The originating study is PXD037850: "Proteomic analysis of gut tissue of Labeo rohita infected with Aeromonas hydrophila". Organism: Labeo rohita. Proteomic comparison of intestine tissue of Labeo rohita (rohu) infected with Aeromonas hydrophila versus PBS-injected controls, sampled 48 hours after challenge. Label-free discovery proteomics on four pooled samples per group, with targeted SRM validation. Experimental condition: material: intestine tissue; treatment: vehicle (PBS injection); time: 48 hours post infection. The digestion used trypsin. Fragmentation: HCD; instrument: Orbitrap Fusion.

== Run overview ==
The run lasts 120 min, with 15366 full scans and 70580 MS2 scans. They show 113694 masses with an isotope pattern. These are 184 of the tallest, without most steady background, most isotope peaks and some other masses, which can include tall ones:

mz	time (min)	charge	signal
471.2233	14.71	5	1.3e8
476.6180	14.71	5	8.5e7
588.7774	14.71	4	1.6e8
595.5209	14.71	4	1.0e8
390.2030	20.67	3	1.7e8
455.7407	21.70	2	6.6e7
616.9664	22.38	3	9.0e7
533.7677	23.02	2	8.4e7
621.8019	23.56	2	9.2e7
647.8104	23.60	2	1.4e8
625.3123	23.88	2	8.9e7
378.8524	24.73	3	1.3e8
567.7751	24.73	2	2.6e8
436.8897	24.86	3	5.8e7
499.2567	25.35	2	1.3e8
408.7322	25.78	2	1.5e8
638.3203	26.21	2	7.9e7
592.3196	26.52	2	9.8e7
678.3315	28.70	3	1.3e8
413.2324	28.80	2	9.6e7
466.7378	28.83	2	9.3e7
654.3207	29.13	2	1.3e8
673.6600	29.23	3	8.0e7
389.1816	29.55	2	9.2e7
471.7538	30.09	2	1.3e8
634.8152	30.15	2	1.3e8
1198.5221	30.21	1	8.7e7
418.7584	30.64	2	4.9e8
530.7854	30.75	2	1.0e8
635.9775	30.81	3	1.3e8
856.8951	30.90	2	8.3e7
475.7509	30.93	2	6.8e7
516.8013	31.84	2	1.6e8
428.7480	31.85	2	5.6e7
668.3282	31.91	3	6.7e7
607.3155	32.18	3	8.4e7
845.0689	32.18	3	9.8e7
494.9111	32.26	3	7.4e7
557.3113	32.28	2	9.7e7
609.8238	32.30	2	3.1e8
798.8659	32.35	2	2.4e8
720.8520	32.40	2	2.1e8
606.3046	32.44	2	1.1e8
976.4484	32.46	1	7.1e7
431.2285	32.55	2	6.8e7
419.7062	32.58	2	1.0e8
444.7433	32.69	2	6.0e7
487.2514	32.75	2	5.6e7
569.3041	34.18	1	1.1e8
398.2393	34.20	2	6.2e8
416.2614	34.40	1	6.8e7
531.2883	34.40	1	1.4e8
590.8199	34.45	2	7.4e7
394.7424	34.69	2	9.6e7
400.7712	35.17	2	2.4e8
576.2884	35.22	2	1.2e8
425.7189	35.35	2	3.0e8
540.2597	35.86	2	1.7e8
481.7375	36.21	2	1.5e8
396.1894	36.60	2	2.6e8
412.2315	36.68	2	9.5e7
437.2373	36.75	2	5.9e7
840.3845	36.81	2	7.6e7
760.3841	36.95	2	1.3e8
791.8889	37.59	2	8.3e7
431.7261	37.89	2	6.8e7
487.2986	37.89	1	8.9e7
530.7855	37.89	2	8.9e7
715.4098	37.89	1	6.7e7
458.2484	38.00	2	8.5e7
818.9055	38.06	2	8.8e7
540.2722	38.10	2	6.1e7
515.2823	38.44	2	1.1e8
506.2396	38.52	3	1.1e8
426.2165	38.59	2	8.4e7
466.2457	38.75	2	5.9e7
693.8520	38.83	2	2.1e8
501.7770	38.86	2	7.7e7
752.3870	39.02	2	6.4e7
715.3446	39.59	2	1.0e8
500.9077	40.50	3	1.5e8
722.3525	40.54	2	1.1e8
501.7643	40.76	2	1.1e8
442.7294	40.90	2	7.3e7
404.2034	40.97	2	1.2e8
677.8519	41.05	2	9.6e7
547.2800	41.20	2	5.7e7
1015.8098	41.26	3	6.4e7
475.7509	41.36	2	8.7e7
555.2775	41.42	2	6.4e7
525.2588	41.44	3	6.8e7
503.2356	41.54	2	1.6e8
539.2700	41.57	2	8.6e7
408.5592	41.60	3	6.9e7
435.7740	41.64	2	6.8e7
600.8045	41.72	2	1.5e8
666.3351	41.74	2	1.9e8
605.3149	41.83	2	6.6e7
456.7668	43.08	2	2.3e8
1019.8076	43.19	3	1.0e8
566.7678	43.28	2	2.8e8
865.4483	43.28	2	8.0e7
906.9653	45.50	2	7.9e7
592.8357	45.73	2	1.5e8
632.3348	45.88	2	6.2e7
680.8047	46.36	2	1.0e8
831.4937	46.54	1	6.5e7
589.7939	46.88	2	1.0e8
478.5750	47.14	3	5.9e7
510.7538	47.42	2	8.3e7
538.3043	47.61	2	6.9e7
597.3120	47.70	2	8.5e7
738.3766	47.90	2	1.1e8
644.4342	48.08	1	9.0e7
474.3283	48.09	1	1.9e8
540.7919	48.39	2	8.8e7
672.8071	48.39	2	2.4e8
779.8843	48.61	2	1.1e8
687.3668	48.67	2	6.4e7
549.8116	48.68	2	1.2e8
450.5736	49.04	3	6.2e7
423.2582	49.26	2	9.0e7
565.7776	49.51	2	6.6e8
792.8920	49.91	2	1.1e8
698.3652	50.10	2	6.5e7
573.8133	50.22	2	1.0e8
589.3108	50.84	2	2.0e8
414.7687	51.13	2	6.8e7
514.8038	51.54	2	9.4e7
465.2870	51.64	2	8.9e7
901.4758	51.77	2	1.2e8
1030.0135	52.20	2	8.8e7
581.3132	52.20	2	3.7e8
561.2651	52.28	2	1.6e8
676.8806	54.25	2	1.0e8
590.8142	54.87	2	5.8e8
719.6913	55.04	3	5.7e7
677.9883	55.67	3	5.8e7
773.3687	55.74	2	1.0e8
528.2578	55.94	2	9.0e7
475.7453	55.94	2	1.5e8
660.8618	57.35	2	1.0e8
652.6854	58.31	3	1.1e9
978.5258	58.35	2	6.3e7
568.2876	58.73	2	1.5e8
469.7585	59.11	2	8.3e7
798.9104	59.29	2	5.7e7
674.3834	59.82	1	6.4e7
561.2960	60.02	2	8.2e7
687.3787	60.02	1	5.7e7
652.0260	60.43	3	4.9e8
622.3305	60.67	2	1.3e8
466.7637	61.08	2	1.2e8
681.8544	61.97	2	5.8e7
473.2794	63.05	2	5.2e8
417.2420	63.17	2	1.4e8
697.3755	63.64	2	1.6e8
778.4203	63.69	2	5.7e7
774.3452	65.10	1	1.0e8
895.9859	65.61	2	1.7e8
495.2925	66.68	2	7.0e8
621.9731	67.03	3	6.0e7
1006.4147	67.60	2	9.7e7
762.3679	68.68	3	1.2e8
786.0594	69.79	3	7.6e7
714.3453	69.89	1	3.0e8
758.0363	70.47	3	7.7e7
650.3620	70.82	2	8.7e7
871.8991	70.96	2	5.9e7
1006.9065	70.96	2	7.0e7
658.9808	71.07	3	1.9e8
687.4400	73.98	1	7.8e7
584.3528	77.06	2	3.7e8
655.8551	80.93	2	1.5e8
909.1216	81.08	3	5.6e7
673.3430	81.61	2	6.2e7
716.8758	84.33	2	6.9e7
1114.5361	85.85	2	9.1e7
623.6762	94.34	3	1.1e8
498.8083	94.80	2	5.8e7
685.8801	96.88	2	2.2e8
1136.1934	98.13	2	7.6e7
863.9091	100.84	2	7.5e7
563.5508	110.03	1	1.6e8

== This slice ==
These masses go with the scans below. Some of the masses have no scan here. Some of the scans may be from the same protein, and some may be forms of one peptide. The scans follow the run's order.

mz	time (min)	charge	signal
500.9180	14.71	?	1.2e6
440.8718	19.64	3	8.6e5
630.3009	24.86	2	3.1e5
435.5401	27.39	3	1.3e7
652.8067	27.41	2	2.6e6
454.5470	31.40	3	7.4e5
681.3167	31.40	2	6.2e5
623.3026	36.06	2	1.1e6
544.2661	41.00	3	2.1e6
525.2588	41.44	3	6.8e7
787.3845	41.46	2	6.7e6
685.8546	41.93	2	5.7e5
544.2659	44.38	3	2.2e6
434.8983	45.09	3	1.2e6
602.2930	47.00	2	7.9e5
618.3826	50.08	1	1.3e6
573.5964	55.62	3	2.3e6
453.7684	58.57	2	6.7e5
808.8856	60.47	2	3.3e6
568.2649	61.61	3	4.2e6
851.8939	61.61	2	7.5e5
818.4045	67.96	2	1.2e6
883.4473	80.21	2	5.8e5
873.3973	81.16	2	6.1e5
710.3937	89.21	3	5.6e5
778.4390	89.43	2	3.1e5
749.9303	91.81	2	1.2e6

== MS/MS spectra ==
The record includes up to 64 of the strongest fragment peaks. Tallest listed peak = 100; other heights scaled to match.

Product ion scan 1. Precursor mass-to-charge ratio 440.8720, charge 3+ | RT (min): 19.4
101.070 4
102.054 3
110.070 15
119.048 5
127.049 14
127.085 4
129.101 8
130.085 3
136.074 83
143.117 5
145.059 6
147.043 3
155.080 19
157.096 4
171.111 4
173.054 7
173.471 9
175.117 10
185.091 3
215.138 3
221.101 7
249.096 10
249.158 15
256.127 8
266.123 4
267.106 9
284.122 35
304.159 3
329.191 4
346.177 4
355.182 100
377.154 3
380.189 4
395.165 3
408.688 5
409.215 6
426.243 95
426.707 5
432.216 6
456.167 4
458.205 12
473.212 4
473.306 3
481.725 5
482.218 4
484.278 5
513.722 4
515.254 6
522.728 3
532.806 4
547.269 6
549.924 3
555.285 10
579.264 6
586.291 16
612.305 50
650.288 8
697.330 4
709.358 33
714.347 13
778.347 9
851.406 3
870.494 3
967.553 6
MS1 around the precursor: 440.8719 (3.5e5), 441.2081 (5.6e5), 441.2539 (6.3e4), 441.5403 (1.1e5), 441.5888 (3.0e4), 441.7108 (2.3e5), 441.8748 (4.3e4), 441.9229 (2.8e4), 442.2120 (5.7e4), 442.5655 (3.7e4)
Assigned peaks: 175.117 y1+, 304.159 y2+, 432.216 y3+, 650.288 y5+, 778.347 y6+, 458.205 y7++, 522.728 y8++, 579.264 y9++, 515.254 y4-CH4SO+, 586.291 y5-CH4SO+, 714.347 y6-CH4SO+, 851.406 y7-CH4SO+, 513.722 y8-H2O++, 547.269 y9-CH4SO++, 249.158 a2+, 377.154 EHQ-H2O internal, 380.189 LEH internal, 395.165 EHQ internal, 101.070 Imm-Q, 102.054 Imm-E, 110.070 Imm-H, 136.074 Imm-Y
Peptide: YLEHQAM(+15.99)QER
Probability correct: 99%

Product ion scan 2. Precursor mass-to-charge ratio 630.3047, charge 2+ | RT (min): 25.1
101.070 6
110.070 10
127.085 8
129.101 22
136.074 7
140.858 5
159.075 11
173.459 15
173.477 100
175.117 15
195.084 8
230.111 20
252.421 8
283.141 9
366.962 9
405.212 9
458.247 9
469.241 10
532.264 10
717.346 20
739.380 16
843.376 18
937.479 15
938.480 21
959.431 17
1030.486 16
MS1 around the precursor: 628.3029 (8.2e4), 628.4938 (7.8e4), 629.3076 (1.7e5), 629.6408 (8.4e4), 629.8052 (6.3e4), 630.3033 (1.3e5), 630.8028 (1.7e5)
Assigned peaks: 175.117 y1+, 532.264 y4+, 717.346 y6+, 959.431 y8+, 1030.486 y9+, 159.075 b2+, 230.111 b3+, 283.141 b4-H2O+, 101.070 Imm-Q
Peptide: TGAANQNADLER
Probability correct: 99%

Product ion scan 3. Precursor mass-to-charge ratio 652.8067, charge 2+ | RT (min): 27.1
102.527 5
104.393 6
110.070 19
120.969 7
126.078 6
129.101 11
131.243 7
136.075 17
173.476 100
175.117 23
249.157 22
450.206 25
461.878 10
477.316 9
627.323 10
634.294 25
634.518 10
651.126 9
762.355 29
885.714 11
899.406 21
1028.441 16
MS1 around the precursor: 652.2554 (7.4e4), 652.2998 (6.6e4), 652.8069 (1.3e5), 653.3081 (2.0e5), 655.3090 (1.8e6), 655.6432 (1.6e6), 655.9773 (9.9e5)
Relative to scan 1, the neutral mass is about 16.00 Da lighter. Recurring here: that scan's y1+. Shifted by that mass, divided by the ion's charge: that scan's y5+ to 634.294, y6+ to 762.355, y7++ to 450.206.
Assigned peaks: 175.117 y1+, 634.294 y5+, 762.355 y6+, 899.406 y7+, 450.206 y7++, 1028.441 y8+, 249.157 a2+, 110.070 Imm-H, 136.075 Imm-Y
Peptide: YLEHQAMQER
Probability correct: 99%

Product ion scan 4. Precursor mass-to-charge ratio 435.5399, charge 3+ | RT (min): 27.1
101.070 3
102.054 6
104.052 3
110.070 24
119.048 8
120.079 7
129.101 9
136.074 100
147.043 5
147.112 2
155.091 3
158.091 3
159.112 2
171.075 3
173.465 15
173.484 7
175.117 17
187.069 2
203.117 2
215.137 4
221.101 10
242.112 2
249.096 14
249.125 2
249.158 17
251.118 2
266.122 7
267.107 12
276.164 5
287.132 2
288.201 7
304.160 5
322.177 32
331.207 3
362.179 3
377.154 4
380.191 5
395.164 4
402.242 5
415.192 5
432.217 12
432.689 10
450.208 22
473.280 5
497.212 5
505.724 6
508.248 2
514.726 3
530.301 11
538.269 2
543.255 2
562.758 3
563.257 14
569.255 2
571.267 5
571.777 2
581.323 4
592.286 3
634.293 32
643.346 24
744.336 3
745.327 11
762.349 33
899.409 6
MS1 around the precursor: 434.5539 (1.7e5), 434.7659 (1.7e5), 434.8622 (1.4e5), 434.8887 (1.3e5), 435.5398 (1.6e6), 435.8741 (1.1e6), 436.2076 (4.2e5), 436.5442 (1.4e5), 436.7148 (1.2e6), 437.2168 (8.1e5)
Same neutral mass as scan 3, in a different charge state and at about the same time. The peaks in common include scan 3's y1+, y5+, y6+, y7+ and y7++.
Assigned peaks: 175.117 y1+, 304.160 y2+, 432.217 y3+, 563.257 y4+, 634.293 y5+, 762.349 y6+, 899.409 y7+, 450.208 y7++, 514.726 y8++, 571.267 y9++, 543.255 b4+, 158.091 y1-NH3+, 287.132 y2-NH3+, 415.192 y3-NH3+, 744.336 y6-H2O+, 745.327 y6-NH3+, 505.724 y8-H2O++, 562.758 y9-NH3++, 249.158 a2+, 249.096 EH-H2O internal, 266.122 HQ internal, 267.107 EH internal, 362.179 LEH-H2O internal, 377.154 EHQ-H2O internal, 380.191 LEH internal, 395.164 EHQ internal, 508.248 LEHQ internal, 101.070 Imm-Q, 102.054 Imm-E, 104.052 Imm-M, 110.070 Imm-H, 136.074 Imm-Y
Peptide: YLEHQAMQER
Probability correct: 99%

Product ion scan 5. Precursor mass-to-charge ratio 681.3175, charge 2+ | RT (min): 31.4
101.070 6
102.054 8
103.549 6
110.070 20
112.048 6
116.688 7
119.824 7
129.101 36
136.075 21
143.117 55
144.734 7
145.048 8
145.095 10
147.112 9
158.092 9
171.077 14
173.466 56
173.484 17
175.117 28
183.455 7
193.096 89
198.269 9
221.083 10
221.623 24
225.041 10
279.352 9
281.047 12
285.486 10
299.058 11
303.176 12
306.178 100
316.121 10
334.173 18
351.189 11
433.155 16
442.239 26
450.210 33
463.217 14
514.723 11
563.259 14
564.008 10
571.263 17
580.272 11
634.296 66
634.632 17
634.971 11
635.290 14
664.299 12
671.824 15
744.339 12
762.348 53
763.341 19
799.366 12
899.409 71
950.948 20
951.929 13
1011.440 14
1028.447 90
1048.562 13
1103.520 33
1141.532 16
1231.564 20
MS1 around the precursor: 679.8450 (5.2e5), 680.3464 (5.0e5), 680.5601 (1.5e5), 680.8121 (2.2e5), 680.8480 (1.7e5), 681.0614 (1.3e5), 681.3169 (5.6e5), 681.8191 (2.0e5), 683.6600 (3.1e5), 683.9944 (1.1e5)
Against scan 3, this peptide measures about 57.02 Da heavier. The peaks in common include that scan's y1+, y5+, y6+, y7+, y7++ and y8+.
Assigned peaks: 175.117 y1+, 563.259 y4+, 634.296 y5+, 762.348 y6+, 899.409 y7+, 450.210 y7++, 1028.447 y8+, 514.723 y8++, 1141.532 y9+, 571.263 y9++, 334.173 b2+, 463.217 b3+, 799.366 b6+, 158.092 y1-NH3+, 744.339 y6-H2O+, 193.096 a1+, 306.178 a2+, 101.070 Imm-Q, 102.054 Imm-E, 110.070 Imm-H, 136.075 Imm-Y
Peptide: (+57.02)-YLEHQAMQER
Probability correct: 85%

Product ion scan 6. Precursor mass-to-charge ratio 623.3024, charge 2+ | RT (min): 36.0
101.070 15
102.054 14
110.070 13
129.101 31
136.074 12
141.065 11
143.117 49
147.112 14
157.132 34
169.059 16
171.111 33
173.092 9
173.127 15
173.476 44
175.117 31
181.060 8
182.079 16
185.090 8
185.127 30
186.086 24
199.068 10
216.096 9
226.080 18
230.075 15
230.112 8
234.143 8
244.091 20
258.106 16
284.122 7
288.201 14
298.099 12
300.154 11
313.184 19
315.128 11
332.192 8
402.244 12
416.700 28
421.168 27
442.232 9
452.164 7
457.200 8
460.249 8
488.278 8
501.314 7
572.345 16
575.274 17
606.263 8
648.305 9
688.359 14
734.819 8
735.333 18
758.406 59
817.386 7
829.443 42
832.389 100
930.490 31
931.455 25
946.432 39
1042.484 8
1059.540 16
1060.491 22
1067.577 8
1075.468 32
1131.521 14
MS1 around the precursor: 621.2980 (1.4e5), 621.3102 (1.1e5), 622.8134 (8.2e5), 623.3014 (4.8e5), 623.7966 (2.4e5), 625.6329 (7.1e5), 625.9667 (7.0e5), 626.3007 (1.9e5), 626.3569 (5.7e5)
Assigned peaks: 175.117 y1+, 288.201 y2+, 488.278 y4+, 648.305 y5+, 735.333 y6+, 832.389 y7+, 416.700 y7++, 946.432 y8+, 1075.468 y9+, 171.111 b2+, 300.154 b3+, 143.117 a2+, 102.054 Imm-E
Peptide: AVENPSC(+57.02)AEIR
Probability correct: 90%

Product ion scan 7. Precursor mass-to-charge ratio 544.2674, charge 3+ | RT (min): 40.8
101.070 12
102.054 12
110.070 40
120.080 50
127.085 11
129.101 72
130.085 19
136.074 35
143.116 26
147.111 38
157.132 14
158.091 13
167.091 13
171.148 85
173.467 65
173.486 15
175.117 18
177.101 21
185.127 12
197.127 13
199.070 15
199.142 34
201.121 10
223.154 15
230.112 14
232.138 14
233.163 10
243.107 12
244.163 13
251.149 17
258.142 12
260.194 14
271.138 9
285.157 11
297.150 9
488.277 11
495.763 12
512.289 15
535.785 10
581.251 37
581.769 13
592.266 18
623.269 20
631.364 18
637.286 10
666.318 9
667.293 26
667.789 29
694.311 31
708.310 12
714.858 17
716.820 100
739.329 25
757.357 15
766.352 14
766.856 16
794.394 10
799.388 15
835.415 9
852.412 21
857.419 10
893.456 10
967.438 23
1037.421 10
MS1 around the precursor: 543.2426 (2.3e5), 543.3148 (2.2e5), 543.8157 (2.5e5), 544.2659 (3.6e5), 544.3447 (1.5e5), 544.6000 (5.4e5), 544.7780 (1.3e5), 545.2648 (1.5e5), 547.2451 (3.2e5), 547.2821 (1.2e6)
Assigned peaks: 175.117 y1+, 232.138 y2+, 739.329 y6+, 852.412 y7+, 967.438 y8+, 716.820 y12++, 766.352 y13++, 199.142 b2+, 158.091 y1-NH3+, 708.310 y12-NH3++, 171.148 a2+, 102.054 Imm-E, 110.070 Imm-H, 136.074 Imm-Y, 766.856 y13++ iso1
Peptide: VVVGDH(+57.02)DIYTNEGR
Probability correct: 65%
Runners-up: VVVGD(+57.02)HDIYTNEGR (prob. 10%)
The fragments leave the site open.

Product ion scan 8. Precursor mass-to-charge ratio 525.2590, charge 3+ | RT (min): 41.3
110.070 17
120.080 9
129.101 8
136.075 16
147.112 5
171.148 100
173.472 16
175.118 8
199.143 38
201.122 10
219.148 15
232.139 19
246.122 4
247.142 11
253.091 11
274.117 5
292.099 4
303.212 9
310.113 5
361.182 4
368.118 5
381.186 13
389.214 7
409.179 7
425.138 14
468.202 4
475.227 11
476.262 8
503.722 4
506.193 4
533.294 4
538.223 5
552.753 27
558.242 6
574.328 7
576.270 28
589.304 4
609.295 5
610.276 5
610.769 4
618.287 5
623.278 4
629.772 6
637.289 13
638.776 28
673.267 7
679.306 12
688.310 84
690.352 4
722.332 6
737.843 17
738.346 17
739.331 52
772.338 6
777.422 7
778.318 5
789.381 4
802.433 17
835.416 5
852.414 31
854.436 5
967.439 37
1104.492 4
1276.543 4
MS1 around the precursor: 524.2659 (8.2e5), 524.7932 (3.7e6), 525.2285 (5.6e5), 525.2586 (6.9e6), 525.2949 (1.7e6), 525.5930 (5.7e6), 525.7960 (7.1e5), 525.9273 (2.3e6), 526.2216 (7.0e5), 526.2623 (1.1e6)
Assigned peaks: 175.118 y1+, 232.139 y2+, 361.182 y3+, 475.227 y4+, 576.270 y5+, 739.331 y6+, 852.414 y7+, 967.439 y8+, 1104.492 y9+, 552.753 y9++, 1276.543 y11+, 638.776 y11++, 688.310 y12++, 737.843 y13++, 199.143 b2+, 629.772 y11-H2O++, 679.306 y12-H2O++, 589.304 b6-H2O+, 171.148 a2+, 253.091 DH internal, 310.113 GDH internal, 368.118 DHD internal, 409.179 VGDH internal, 425.138 GDHD internal, 110.070 Imm-H, 136.075 Imm-Y, 738.346 y13++ iso1
Peptide: VVVGDHDIYTNEGR
Probability correct: 99%

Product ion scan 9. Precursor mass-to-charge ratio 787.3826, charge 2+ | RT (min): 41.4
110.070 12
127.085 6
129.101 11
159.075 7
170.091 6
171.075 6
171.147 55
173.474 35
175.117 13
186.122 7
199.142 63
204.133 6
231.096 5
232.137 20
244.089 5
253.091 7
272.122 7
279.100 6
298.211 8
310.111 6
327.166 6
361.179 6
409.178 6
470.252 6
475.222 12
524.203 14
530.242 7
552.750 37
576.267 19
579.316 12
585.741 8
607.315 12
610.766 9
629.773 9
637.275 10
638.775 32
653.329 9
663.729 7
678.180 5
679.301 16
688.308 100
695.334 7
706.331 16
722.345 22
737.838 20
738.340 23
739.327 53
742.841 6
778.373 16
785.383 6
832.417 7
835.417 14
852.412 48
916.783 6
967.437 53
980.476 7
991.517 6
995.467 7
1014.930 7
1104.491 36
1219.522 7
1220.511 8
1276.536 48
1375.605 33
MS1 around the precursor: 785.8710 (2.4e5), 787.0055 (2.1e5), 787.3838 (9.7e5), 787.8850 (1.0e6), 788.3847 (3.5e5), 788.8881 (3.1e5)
The same neutral mass as scan 8, in a different charge state and at about the same time. Recurring here: that scan's y7+, y8+, y9+, y9++, y11+, y11++, y12++ and y13++.
Assigned peaks: 175.117 y1+, 232.137 y2+, 361.179 y3+, 475.222 y4+, 576.267 y5+, 739.327 y6+, 852.412 y7+, 967.437 y8+, 1104.491 y9+, 552.750 y9++, 1219.522 y10+, 1276.536 y11+, 638.775 y11++, 1375.605 y12+, 688.308 y12++, 737.838 y13++, 199.142 b2+, 298.211 b3+, 470.252 b5+, 607.315 b6+, 722.345 b7+, 835.417 b8+, 629.773 y11-H2O++, 679.301 y12-H2O++, 980.476 b9-H2O+, 171.147 a2+, 579.316 a6+, 778.373 precursor-H2O++, 244.089 NE internal, 253.091 DH internal, 272.122 VGD internal, 310.111 GDH internal, 409.178 VGDH internal, 110.070 Imm-H, 738.340 y13++ iso1
Peptide: VVVGDHDIYTNEGR
Probability correct: 99%

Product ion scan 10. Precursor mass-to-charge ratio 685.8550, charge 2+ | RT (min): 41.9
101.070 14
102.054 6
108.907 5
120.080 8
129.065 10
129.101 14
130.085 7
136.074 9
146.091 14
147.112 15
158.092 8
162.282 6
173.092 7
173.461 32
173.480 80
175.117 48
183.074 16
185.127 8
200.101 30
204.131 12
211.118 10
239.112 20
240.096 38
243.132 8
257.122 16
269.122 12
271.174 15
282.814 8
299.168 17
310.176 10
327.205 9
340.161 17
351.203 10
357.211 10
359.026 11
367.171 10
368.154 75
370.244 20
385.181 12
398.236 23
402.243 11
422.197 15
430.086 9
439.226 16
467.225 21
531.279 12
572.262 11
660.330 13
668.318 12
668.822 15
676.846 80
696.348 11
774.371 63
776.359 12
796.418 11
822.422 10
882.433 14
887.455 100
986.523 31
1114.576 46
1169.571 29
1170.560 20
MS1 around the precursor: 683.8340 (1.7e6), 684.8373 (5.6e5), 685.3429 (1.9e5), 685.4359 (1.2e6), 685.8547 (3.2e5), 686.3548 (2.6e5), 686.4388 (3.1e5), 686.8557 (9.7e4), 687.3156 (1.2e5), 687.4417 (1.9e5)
Assigned peaks: 175.117 y1+, 402.243 y3+, 531.279 y4+, 660.330 y5+, 774.371 y6+, 887.455 y7+, 986.523 y8+, 1114.576 y9+, 257.122 b2+, 385.181 b3+, 158.092 y1-NH3+, 271.174 y2-NH3+, 239.112 b2-H2O+, 240.096 b2-NH3+, 367.171 b3-H2O+, 368.154 b3-NH3+, 467.225 b4-NH3+, 101.070 a1+, 676.846 precursor-H2O++, 102.054 Imm-E
Peptide: QQQVLNEENLR
Probability correct: 99%

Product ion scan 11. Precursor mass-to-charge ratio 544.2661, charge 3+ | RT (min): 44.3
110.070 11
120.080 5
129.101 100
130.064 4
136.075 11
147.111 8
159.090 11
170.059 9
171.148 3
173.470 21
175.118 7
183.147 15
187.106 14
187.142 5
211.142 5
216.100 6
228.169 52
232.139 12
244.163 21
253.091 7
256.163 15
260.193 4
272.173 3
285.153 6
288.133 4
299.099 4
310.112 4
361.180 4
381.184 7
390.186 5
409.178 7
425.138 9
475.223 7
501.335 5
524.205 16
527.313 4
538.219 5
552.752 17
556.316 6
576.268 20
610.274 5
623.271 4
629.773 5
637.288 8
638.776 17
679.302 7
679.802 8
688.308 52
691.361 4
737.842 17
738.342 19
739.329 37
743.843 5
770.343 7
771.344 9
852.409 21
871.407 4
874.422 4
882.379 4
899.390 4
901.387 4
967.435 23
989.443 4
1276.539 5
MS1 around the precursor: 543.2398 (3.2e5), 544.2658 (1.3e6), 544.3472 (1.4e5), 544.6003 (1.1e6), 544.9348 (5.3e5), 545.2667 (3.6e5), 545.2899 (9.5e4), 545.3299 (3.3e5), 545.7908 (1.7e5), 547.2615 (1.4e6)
Relative to scan 8, this peptide measures about 57.02 Da heavier. Recurring here: that scan's y6+, y7+, y8+, y9++, y11+, y11++, y12++ and y13++. Moved by the same mass: scan 8's b2+ to 256.163.
Assigned peaks: 175.118 y1+, 232.139 y2+, 361.180 y3+, 475.223 y4+, 576.268 y5+, 739.329 y6+, 852.409 y7+, 967.435 y8+, 552.752 y9++, 1276.539 y11+, 638.776 y11++, 688.308 y12++, 737.842 y13++, 256.163 b2+, 390.186 b7++, 629.773 y11-H2O++, 679.302 y12-H2O++, 679.802 y12-NH3++, 129.101 a1+, 228.169 a2+, 253.091 DH internal, 310.112 GDH internal, 409.178 VGDH internal, 425.138 GDHD internal, 110.070 Imm-H, 136.075 Imm-Y, 738.342 y13++ iso1
Peptide: (+57.02)-VVVGDHDIYTNEGR
Probability correct: 80%

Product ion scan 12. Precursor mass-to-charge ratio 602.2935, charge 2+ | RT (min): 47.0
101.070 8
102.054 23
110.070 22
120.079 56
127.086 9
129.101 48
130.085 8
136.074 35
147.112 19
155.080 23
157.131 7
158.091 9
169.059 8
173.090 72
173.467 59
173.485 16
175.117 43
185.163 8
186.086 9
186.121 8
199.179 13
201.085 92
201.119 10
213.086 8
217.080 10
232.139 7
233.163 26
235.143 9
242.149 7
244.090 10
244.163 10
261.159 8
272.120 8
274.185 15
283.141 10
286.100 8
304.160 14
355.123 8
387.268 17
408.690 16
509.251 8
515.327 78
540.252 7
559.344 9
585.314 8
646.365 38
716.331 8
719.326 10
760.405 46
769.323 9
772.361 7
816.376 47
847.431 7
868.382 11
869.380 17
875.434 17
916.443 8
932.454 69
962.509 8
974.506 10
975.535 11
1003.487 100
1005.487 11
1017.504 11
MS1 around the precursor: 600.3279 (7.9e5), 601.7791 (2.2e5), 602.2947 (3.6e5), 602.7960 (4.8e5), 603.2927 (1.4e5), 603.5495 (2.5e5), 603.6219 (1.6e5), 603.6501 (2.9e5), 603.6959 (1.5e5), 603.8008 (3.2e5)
Assigned peaks: 175.117 y1+, 274.185 y2+, 387.268 y3+, 515.327 y5+, 646.365 y6+, 760.405 y7+, 875.434 y8+, 932.454 y9+, 1003.487 y10+, 201.085 b2+, 272.120 b3+, 158.091 y1-NH3+, 173.090 a2+, 242.149 GAL internal, 244.090 AGD internal, 102.054 Imm-E
Peptide: AEAGDNMGALVR
Probability correct: 99%

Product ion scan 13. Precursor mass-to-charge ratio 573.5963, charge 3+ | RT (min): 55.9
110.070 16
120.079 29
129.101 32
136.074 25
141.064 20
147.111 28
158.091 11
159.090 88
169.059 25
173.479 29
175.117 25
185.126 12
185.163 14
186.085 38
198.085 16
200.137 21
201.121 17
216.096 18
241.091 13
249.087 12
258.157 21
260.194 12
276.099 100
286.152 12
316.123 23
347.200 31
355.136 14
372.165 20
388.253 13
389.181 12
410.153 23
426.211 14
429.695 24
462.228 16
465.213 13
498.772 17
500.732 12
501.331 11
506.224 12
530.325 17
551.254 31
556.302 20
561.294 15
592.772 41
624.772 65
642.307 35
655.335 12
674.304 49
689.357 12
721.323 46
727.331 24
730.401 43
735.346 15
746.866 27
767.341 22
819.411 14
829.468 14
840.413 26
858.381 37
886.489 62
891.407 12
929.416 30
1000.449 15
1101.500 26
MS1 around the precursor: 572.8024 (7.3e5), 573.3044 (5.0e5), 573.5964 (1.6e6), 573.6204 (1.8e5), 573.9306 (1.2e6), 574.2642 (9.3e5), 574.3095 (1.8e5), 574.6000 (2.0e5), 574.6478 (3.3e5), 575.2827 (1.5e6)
Assigned peaks: 175.117 y1+, 347.200 y3+, 462.228 y4+, 561.294 y5+, 721.323 y6+, 858.381 y7+, 429.695 y7++, 929.416 y8+, 465.213 y8++, 1000.449 y9+, 500.732 y9++, 1101.500 y10+, 551.254 y10++, 624.772 y11++, 674.304 y12++, 767.341 y13++, 186.085 b2+, 372.165 b3+, 592.772 y11-CH4SO++, 642.307 y12-CH4SO++, 735.346 y13-CH4SO++, 169.059 b2-NH3+, 355.136 b3-NH3+, 158.091 a2+, 249.087 M(+15.99)T internal, 258.157 WV-CO internal, 286.152 WV internal, 110.070 Imm-H, 159.090 Imm-W
Peptide: ANWVM(+15.99)TAAHC(+57.02)VDTAR
Probability correct: 99%

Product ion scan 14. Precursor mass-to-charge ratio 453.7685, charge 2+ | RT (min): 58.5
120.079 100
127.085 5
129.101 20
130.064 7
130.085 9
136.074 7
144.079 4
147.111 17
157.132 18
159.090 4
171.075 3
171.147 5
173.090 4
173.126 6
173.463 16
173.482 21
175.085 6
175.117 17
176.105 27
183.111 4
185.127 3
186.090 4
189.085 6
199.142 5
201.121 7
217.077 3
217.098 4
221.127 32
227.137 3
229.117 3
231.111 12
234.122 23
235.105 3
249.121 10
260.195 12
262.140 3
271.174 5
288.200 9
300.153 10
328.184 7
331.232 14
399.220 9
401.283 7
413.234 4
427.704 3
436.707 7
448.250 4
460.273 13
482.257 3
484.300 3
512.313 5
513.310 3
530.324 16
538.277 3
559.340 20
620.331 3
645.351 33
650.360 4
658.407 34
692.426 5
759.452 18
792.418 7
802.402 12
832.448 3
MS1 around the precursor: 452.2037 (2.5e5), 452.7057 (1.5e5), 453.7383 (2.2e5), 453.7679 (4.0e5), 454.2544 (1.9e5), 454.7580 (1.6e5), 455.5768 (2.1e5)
Assigned peaks: 147.111 y1+, 260.195 y2+, 331.232 y3+, 460.273 y4+, 559.340 y5+, 658.407 y6+, 759.452 y7+, 249.121 b2+, 129.101 y1-H2O+, 130.085 y1-NH3+, 231.111 b2-H2O+, 221.127 a2+, 157.132 AL-CO internal, 171.147 VV-CO internal, 173.126 TV-CO internal, 183.111 TV-H2O internal, 185.127 AL internal, 199.142 VV internal, 201.121 TV internal, 229.117 VE internal, 300.153 VEA internal, 328.184 VVE internal, 399.220 VVEA internal, 413.234 VEAL internal, 120.079 Imm-F
Peptide: FTVVEALK
Probability correct: 99%
Probably mixed in: NFDEILR (2+, m/z 453.74): 175.117 y1+, 288.200 y2+, 401.283 y3+, 530.324 y4+, 645.351 y5+, 792.418 y6+

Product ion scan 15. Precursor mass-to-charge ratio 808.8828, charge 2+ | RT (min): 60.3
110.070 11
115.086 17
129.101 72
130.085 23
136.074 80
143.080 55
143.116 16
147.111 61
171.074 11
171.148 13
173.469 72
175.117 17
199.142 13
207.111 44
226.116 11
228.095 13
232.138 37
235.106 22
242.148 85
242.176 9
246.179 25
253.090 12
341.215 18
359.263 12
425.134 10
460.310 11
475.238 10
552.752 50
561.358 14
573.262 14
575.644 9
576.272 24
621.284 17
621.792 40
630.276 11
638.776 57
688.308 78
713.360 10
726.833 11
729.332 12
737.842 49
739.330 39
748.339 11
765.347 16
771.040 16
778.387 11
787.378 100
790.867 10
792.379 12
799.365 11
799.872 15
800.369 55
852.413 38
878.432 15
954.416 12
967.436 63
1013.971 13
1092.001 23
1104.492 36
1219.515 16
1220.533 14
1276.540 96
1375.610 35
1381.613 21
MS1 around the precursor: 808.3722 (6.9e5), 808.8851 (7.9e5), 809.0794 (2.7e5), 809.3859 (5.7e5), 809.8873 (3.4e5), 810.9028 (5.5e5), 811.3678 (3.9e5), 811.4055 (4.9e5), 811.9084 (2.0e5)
Compared with scan 8, the neutral mass is about 43.00 Da heavier. The peaks in common include scan 8's y7+, y8+, y9+, y9++, y11+, y11++, y12++ and y13++.
Assigned peaks: 175.117 y1+, 232.138 y2+, 576.272 y5+, 739.330 y6+, 852.413 y7+, 967.436 y8+, 1104.492 y9+, 552.752 y9++, 1219.515 y10+, 1276.540 y11+, 638.776 y11++, 1375.610 y12+, 688.308 y12++, 737.842 y13++, 143.080 b1+, 242.148 b2+, 341.215 b3+, 765.347 b7+, 878.432 b8+, 729.332 y13-NH3++, 115.086 a1+, 799.872 precursor-H2O++, 800.369 precursor-NH3++, 171.148 VV-CO internal, 199.142 VV internal, 253.090 DH internal, 110.070 Imm-H, 136.074 Imm-Y
Peptide: (+43.01)-VVVGDHDIYTNEGR
Probability correct: 90%

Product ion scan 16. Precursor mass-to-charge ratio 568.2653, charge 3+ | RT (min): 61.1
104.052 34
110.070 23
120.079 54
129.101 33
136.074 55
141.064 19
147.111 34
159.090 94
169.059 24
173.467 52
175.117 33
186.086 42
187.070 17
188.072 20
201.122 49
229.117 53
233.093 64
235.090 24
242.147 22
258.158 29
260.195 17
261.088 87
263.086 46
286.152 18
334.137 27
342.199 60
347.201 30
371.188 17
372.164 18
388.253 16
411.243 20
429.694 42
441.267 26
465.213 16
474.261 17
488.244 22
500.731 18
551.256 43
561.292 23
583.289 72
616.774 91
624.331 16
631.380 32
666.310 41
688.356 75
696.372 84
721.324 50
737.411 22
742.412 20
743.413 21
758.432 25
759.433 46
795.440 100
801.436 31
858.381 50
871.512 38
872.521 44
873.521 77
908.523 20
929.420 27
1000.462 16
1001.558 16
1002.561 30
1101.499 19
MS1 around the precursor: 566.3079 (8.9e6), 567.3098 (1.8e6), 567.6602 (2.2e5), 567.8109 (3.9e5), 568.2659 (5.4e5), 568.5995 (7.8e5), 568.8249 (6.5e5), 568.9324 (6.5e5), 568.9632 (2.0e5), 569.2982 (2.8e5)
Relative to scan 13, this peptide measures about 15.99 Da lighter. Shared peaks include scan 13's y7+, y7++, y8+, y8++, y9+, y9++, y10+ and y10++. Shifted by that mass, divided by the ion's charge: that scan's y11++ to 616.774, y12++ to 666.310.
Assigned peaks: 175.117 y1+, 347.201 y3+, 561.292 y5+, 721.324 y6+, 858.381 y7+, 429.694 y7++, 929.420 y8+, 465.213 y8++, 1000.462 y9+, 500.731 y9++, 1101.499 y10+, 551.256 y10++, 616.774 y11++, 666.310 y12++, 186.086 b2+, 372.164 b3+, 169.059 b2-NH3+, 104.052 Imm-M, 110.070 Imm-H, 159.090 Imm-W
Peptide: ANWVMTAAHC(+57.02)VDTAR
Probability correct: 99%

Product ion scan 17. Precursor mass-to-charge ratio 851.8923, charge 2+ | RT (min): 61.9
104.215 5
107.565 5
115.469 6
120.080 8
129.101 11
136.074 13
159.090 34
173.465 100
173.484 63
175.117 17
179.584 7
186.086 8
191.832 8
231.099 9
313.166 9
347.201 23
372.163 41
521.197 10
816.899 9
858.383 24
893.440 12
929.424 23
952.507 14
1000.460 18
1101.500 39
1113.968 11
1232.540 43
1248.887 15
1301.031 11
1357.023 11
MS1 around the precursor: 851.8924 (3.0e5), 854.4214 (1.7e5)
Same neutral mass as scan 16, at another charge. The peaks in common include that scan's b2+, b3+, y1+, y3+, y7+, y8+, y9+ and y10+.
Assigned peaks: 175.117 y1+, 347.201 y3+, 858.383 y7+, 929.424 y8+, 1000.460 y9+, 1101.500 y10+, 1232.540 y11+, 186.086 b2+, 372.163 b3+, 159.090 Imm-W
Peptide: ANWVMTAAHC(+57.02)VDTAR
Probability correct: 99%

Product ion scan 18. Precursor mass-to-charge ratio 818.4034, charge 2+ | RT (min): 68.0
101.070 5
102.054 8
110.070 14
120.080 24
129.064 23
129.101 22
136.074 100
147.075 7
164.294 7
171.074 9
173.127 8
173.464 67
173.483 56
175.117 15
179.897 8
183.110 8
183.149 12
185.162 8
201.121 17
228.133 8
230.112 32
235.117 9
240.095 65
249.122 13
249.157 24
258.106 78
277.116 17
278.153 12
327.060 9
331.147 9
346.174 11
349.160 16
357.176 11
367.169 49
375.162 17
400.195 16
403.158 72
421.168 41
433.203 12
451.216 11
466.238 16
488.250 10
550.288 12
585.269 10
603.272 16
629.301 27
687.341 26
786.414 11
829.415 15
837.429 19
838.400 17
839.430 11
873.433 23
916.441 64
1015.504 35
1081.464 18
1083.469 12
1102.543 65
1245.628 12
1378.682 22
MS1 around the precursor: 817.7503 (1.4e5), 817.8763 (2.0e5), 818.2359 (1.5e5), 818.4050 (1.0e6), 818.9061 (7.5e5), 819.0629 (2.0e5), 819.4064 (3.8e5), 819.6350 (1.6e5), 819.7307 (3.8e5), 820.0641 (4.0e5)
Assigned peaks: 230.112 y2+, 367.169 y3+, 466.238 y4+, 629.301 y5+, 829.415 y7+, 916.441 y8+, 1015.504 y9+, 1102.543 y10+, 1378.682 y12+, 258.106 b2+, 421.168 b3+, 349.160 y3-H2O+, 240.095 b2-H2O+, 403.158 b3-H2O+, 603.272 b5-H2O+, 102.054 a1+, 173.127 LS-CO internal, 183.110 LS-H2O internal, 201.121 LS internal, 235.117 HP internal, 400.195 YVH internal, 451.216 STVY internal, 101.070 Imm-Q, 110.070 Imm-H, 136.074 Imm-Y
Peptide: EQYLSVSTVYVHPN
Probability correct: 99%

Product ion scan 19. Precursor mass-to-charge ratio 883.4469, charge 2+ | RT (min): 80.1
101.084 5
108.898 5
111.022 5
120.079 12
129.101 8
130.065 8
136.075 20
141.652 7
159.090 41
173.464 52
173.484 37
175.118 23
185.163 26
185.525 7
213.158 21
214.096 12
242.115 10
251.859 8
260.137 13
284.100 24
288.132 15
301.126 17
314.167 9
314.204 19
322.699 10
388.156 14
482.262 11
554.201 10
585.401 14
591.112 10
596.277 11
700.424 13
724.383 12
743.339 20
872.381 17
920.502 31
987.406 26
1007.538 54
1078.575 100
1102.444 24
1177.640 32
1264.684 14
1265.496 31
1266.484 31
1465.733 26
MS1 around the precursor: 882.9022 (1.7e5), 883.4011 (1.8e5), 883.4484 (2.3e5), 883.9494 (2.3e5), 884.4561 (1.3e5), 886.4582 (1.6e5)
Assigned peaks: 175.118 y1+, 585.401 y5+, 700.424 y6+, 920.502 y8+, 1007.538 y9+, 1078.575 y10+, 1177.640 y11+, 1264.684 y12+, 1465.733 y14+, 301.126 b2+, 388.156 b3+, 284.100 b2-NH3+, 136.075 Imm-Y, 159.090 Imm-W
Peptide: WNSNSVASGYDIALLR
Probability correct: 99%

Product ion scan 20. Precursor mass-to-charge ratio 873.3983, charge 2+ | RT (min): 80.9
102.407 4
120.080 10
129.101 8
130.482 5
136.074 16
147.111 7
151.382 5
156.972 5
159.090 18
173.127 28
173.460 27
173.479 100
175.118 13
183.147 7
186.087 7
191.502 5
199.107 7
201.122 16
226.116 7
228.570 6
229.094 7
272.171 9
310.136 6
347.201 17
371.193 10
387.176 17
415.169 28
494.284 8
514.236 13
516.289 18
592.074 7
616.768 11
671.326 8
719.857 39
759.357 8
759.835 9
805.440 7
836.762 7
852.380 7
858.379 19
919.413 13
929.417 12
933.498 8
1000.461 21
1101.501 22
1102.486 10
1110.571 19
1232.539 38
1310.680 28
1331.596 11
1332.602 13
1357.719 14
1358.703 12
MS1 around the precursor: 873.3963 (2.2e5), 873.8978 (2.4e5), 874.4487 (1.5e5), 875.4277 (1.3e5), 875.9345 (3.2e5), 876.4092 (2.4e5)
Relative to scan 16, the neutral mass is about 43.01 Da heavier. Shared peaks include that scan's y1+, y3+, y7+, y8+, y9+, y10+ and y11++. Shifted by that mass: that scan's b2+ to 229.094, b3+ to 415.169.
Assigned peaks: 175.118 y1+, 347.201 y3+, 858.379 y7+, 929.417 y8+, 1000.461 y9+, 1101.501 y10+, 1232.539 y11+, 616.768 y11++, 1331.596 y12+, 229.094 b2+, 415.169 b3+, 514.236 b4+, 387.176 a3+, 159.090 Imm-W, 1332.602 y12+ iso1
Peptide: (+43.01)-ANWVMTAAHC(+57.02)VDTAR
Probability correct: 80%

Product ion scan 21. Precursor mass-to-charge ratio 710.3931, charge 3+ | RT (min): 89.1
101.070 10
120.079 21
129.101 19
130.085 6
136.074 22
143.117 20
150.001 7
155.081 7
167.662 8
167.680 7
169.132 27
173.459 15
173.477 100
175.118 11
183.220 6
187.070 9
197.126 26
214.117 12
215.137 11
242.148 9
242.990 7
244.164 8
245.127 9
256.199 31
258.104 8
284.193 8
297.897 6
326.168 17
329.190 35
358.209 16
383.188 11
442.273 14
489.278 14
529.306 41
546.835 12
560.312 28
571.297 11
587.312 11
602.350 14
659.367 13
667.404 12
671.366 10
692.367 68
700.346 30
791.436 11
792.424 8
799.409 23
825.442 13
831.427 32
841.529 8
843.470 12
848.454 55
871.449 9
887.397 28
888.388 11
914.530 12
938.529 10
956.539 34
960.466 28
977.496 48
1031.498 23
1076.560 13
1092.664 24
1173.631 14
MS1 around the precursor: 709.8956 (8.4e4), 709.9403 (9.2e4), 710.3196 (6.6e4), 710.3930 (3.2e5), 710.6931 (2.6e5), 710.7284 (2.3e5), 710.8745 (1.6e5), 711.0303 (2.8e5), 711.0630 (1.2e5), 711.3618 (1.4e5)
Assigned peaks: 175.118 y1+, 329.190 y3+, 442.273 y4+, 529.306 y5+, 692.367 y6+, 791.436 y7+, 848.454 y8+, 977.496 y9+, 1076.560 y10+, 587.312 y11++, 956.539 b8+, 831.427 y8-NH3+, 960.466 y9-NH3+, 825.442 b7-H2O+, 938.529 b8-H2O+, 792.424 b14-NH3++, 215.137 a2+, 155.081 PG internal, 169.132 PV-CO internal, 187.070 EG internal, 197.126 PV internal, 245.127 PF internal, 326.168 PVE internal, 358.209 PFL internal, 383.188 PVEG internal, 120.079 Imm-F, 136.074 Imm-Y
Peptide: ELDKPFLLPVEGVYSIPGR
Probability correct: 99%

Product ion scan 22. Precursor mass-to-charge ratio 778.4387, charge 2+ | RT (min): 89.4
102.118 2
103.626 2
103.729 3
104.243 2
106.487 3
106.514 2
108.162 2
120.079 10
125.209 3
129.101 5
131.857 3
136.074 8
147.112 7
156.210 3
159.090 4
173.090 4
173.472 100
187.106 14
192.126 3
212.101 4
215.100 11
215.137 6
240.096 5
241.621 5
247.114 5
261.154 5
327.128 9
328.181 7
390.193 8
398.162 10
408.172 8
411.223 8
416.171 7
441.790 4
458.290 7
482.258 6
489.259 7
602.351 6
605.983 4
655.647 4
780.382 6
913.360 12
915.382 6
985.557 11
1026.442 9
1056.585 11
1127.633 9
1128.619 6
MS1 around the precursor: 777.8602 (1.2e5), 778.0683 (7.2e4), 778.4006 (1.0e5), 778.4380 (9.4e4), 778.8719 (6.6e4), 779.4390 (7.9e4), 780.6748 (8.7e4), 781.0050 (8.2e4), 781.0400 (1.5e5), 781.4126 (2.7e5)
Assigned peaks: 147.112 y1+, 261.154 y2+, 390.193 y3+, 489.259 y4+, 602.351 y5+, 985.557 y9+, 1056.585 y10+, 1127.633 y11+, 215.100 b2+, 328.181 b3+, 129.101 y1-H2O+, 411.223 b4-H2O+, 482.258 b5-H2O+, 187.106 a2+
Peptide: DVLTAAGLNVLVENK
Probability correct: 99%

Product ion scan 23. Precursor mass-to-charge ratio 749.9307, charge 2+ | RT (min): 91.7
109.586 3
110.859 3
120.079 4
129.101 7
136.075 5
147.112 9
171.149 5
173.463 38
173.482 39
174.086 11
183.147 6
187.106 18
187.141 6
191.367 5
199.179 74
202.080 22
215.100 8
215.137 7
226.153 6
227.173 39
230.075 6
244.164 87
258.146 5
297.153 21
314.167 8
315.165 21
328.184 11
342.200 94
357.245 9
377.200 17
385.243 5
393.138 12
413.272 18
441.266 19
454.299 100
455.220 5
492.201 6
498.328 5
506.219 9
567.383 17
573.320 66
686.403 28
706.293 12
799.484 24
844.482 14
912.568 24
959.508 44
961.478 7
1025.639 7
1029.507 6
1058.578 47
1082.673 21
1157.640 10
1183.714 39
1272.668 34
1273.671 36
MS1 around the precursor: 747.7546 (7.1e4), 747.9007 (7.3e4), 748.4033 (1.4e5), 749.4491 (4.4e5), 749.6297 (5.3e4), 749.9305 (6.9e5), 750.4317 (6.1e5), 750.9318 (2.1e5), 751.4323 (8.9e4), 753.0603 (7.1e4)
Assigned peaks: 147.112 y1+, 244.164 y2+, 357.245 y3+, 454.299 y4+, 567.383 y5+, 844.482 y7+, 959.508 y8+, 1058.578 y9+, 1157.640 y10+, 1272.668 y11+, 227.173 b2+, 342.200 b3+, 441.266 b4+, 129.101 y1-H2O+, 226.153 y2-H2O+, 199.179 a2+, 413.272 a4+, 187.106 DV-CO internal, 215.100 DV internal, 230.075 DN internal, 314.167 DVV internal, 328.184 LDV internal, 393.138 DNY internal, 492.201 VDNY internal, 506.219 DNYI internal, 136.075 Imm-Y, 1273.671 y11+ iso1
Peptide: LLDVVDNYIPLPK
Probability correct: 99%
Probably mixed in: NSITGLLLLPVTEK (2+, m/z 749.45): 202.080 b2+, 315.165 b3+, 377.200 y3+, 573.320 y5+, 686.403 y6+, 799.484 y7+, 912.568 y8+, 1082.673 y10+, 1183.714 y11+

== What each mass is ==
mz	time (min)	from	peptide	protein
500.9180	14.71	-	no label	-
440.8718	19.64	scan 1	YLEHQAM(+15.99)QER	pancreatic elastase (A0A498NIE7)
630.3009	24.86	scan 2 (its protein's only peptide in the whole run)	TGAANQNADLER	Neuroblastoma-amplified sequence (A0A498M7L1) (rests on one peptide)
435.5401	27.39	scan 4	YLEHQAMQER	pancreatic elastase (A0A498NIE7)
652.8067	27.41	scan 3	YLEHQAMQER	pancreatic elastase (A0A498NIE7)
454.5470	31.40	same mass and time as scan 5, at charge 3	(+57.02)-YLEHQAMQER	pancreatic elastase (A0A498NIE7)
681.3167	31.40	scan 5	(+57.02)-YLEHQAMQER	pancreatic elastase (A0A498NIE7)
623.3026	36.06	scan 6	AVENPSC(+57.02)AEIR	Signal recognition particle 19 kDa protein (A0ABQ8MGC1)
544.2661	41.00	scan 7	VVVGDH(+57.02)DIYTNEGR (uncertain)	pancreatic elastase (A0A498NIE7), if the peptide is right
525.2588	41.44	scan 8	VVVGDHDIYTNEGR	pancreatic elastase (A0A498NIE7)
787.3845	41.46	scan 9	VVVGDHDIYTNEGR	pancreatic elastase (A0A498NIE7)
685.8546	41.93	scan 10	QQQVLNEENLR	a variant or close relative of ATPase family AAA domain-containing protein 3 (A0ABQ8LAT8)
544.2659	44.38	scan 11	(+57.02)-VVVGDHDIYTNEGR (uncertain)	pancreatic elastase (A0A498NIE7), if the peptide is right
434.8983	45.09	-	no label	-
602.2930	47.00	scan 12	AEAGDNMGALVR	Elongation factor Tu (A0A498NTL2)
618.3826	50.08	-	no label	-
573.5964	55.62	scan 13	ANWVM(+15.99)TAAHC(+57.02)VDTAR	pancreatic elastase (A0A498NIE7)
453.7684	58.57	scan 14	FTVVEALK	ATPase family AAA domain-containing protein 3 (A0ABQ8LAT8)
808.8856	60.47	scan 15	(+43.01)-VVVGDHDIYTNEGR	pancreatic elastase (A0A498NIE7)
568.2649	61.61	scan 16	ANWVMTAAHC(+57.02)VDTAR	pancreatic elastase (A0A498NIE7)
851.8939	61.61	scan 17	ANWVMTAAHC(+57.02)VDTAR	pancreatic elastase (A0A498NIE7)
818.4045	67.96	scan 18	EQYLSVSTVYVHPN	pancreatic elastase (A0A498NIE7)
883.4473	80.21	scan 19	WNSNSVASGYDIALLR	pancreatic elastase (A0A498NIE7)
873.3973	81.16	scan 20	(+43.01)-ANWVMTAAHC(+57.02)VDTAR (uncertain)	pancreatic elastase (A0A498NIE7), if the peptide is right
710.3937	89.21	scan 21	ELDKPFLLPVEGVYSIPGR	Elongation factor Tu (A0A498NTL2)
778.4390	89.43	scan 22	DVLTAAGLNVLVENK	Signal recognition particle 19 kDa protein (A0ABQ8MGC1)
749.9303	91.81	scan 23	LLDVVDNYIPLPK	Elongation factor Tu (A0A498NTL2)

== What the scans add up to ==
- Scans 1, 3, 4, 5, 8, 9, 13, 15, 16, 17, 18 and 19: 5 peptides of pancreatic elastase (ROHU_002227, A0A498NIE7). These scans cover residues 20-29, 66-80 and 84-127 of its 266 residues. Scans 7, 11 and 20 may belong here too.
- Scans 6 and 22: 2 peptides of Signal recognition particle 19 kDa protein (H4Q32_007651, A0ABQ8MGC1). These scans cover residues 39-64 of its 141 residues.
- Scans 10 and 14: 2 peptides of ATPase family AAA domain-containing protein 3 (H4Q32_030781, A0ABQ8LAT8) or of its close relatives.
- Scans 12, 21 and 23: 3 peptides of Elongation factor Tu (ROHU_003787, A0A498NTL2). These scans cover residues 234-246, 248-266 and 311-322 of its 446 residues.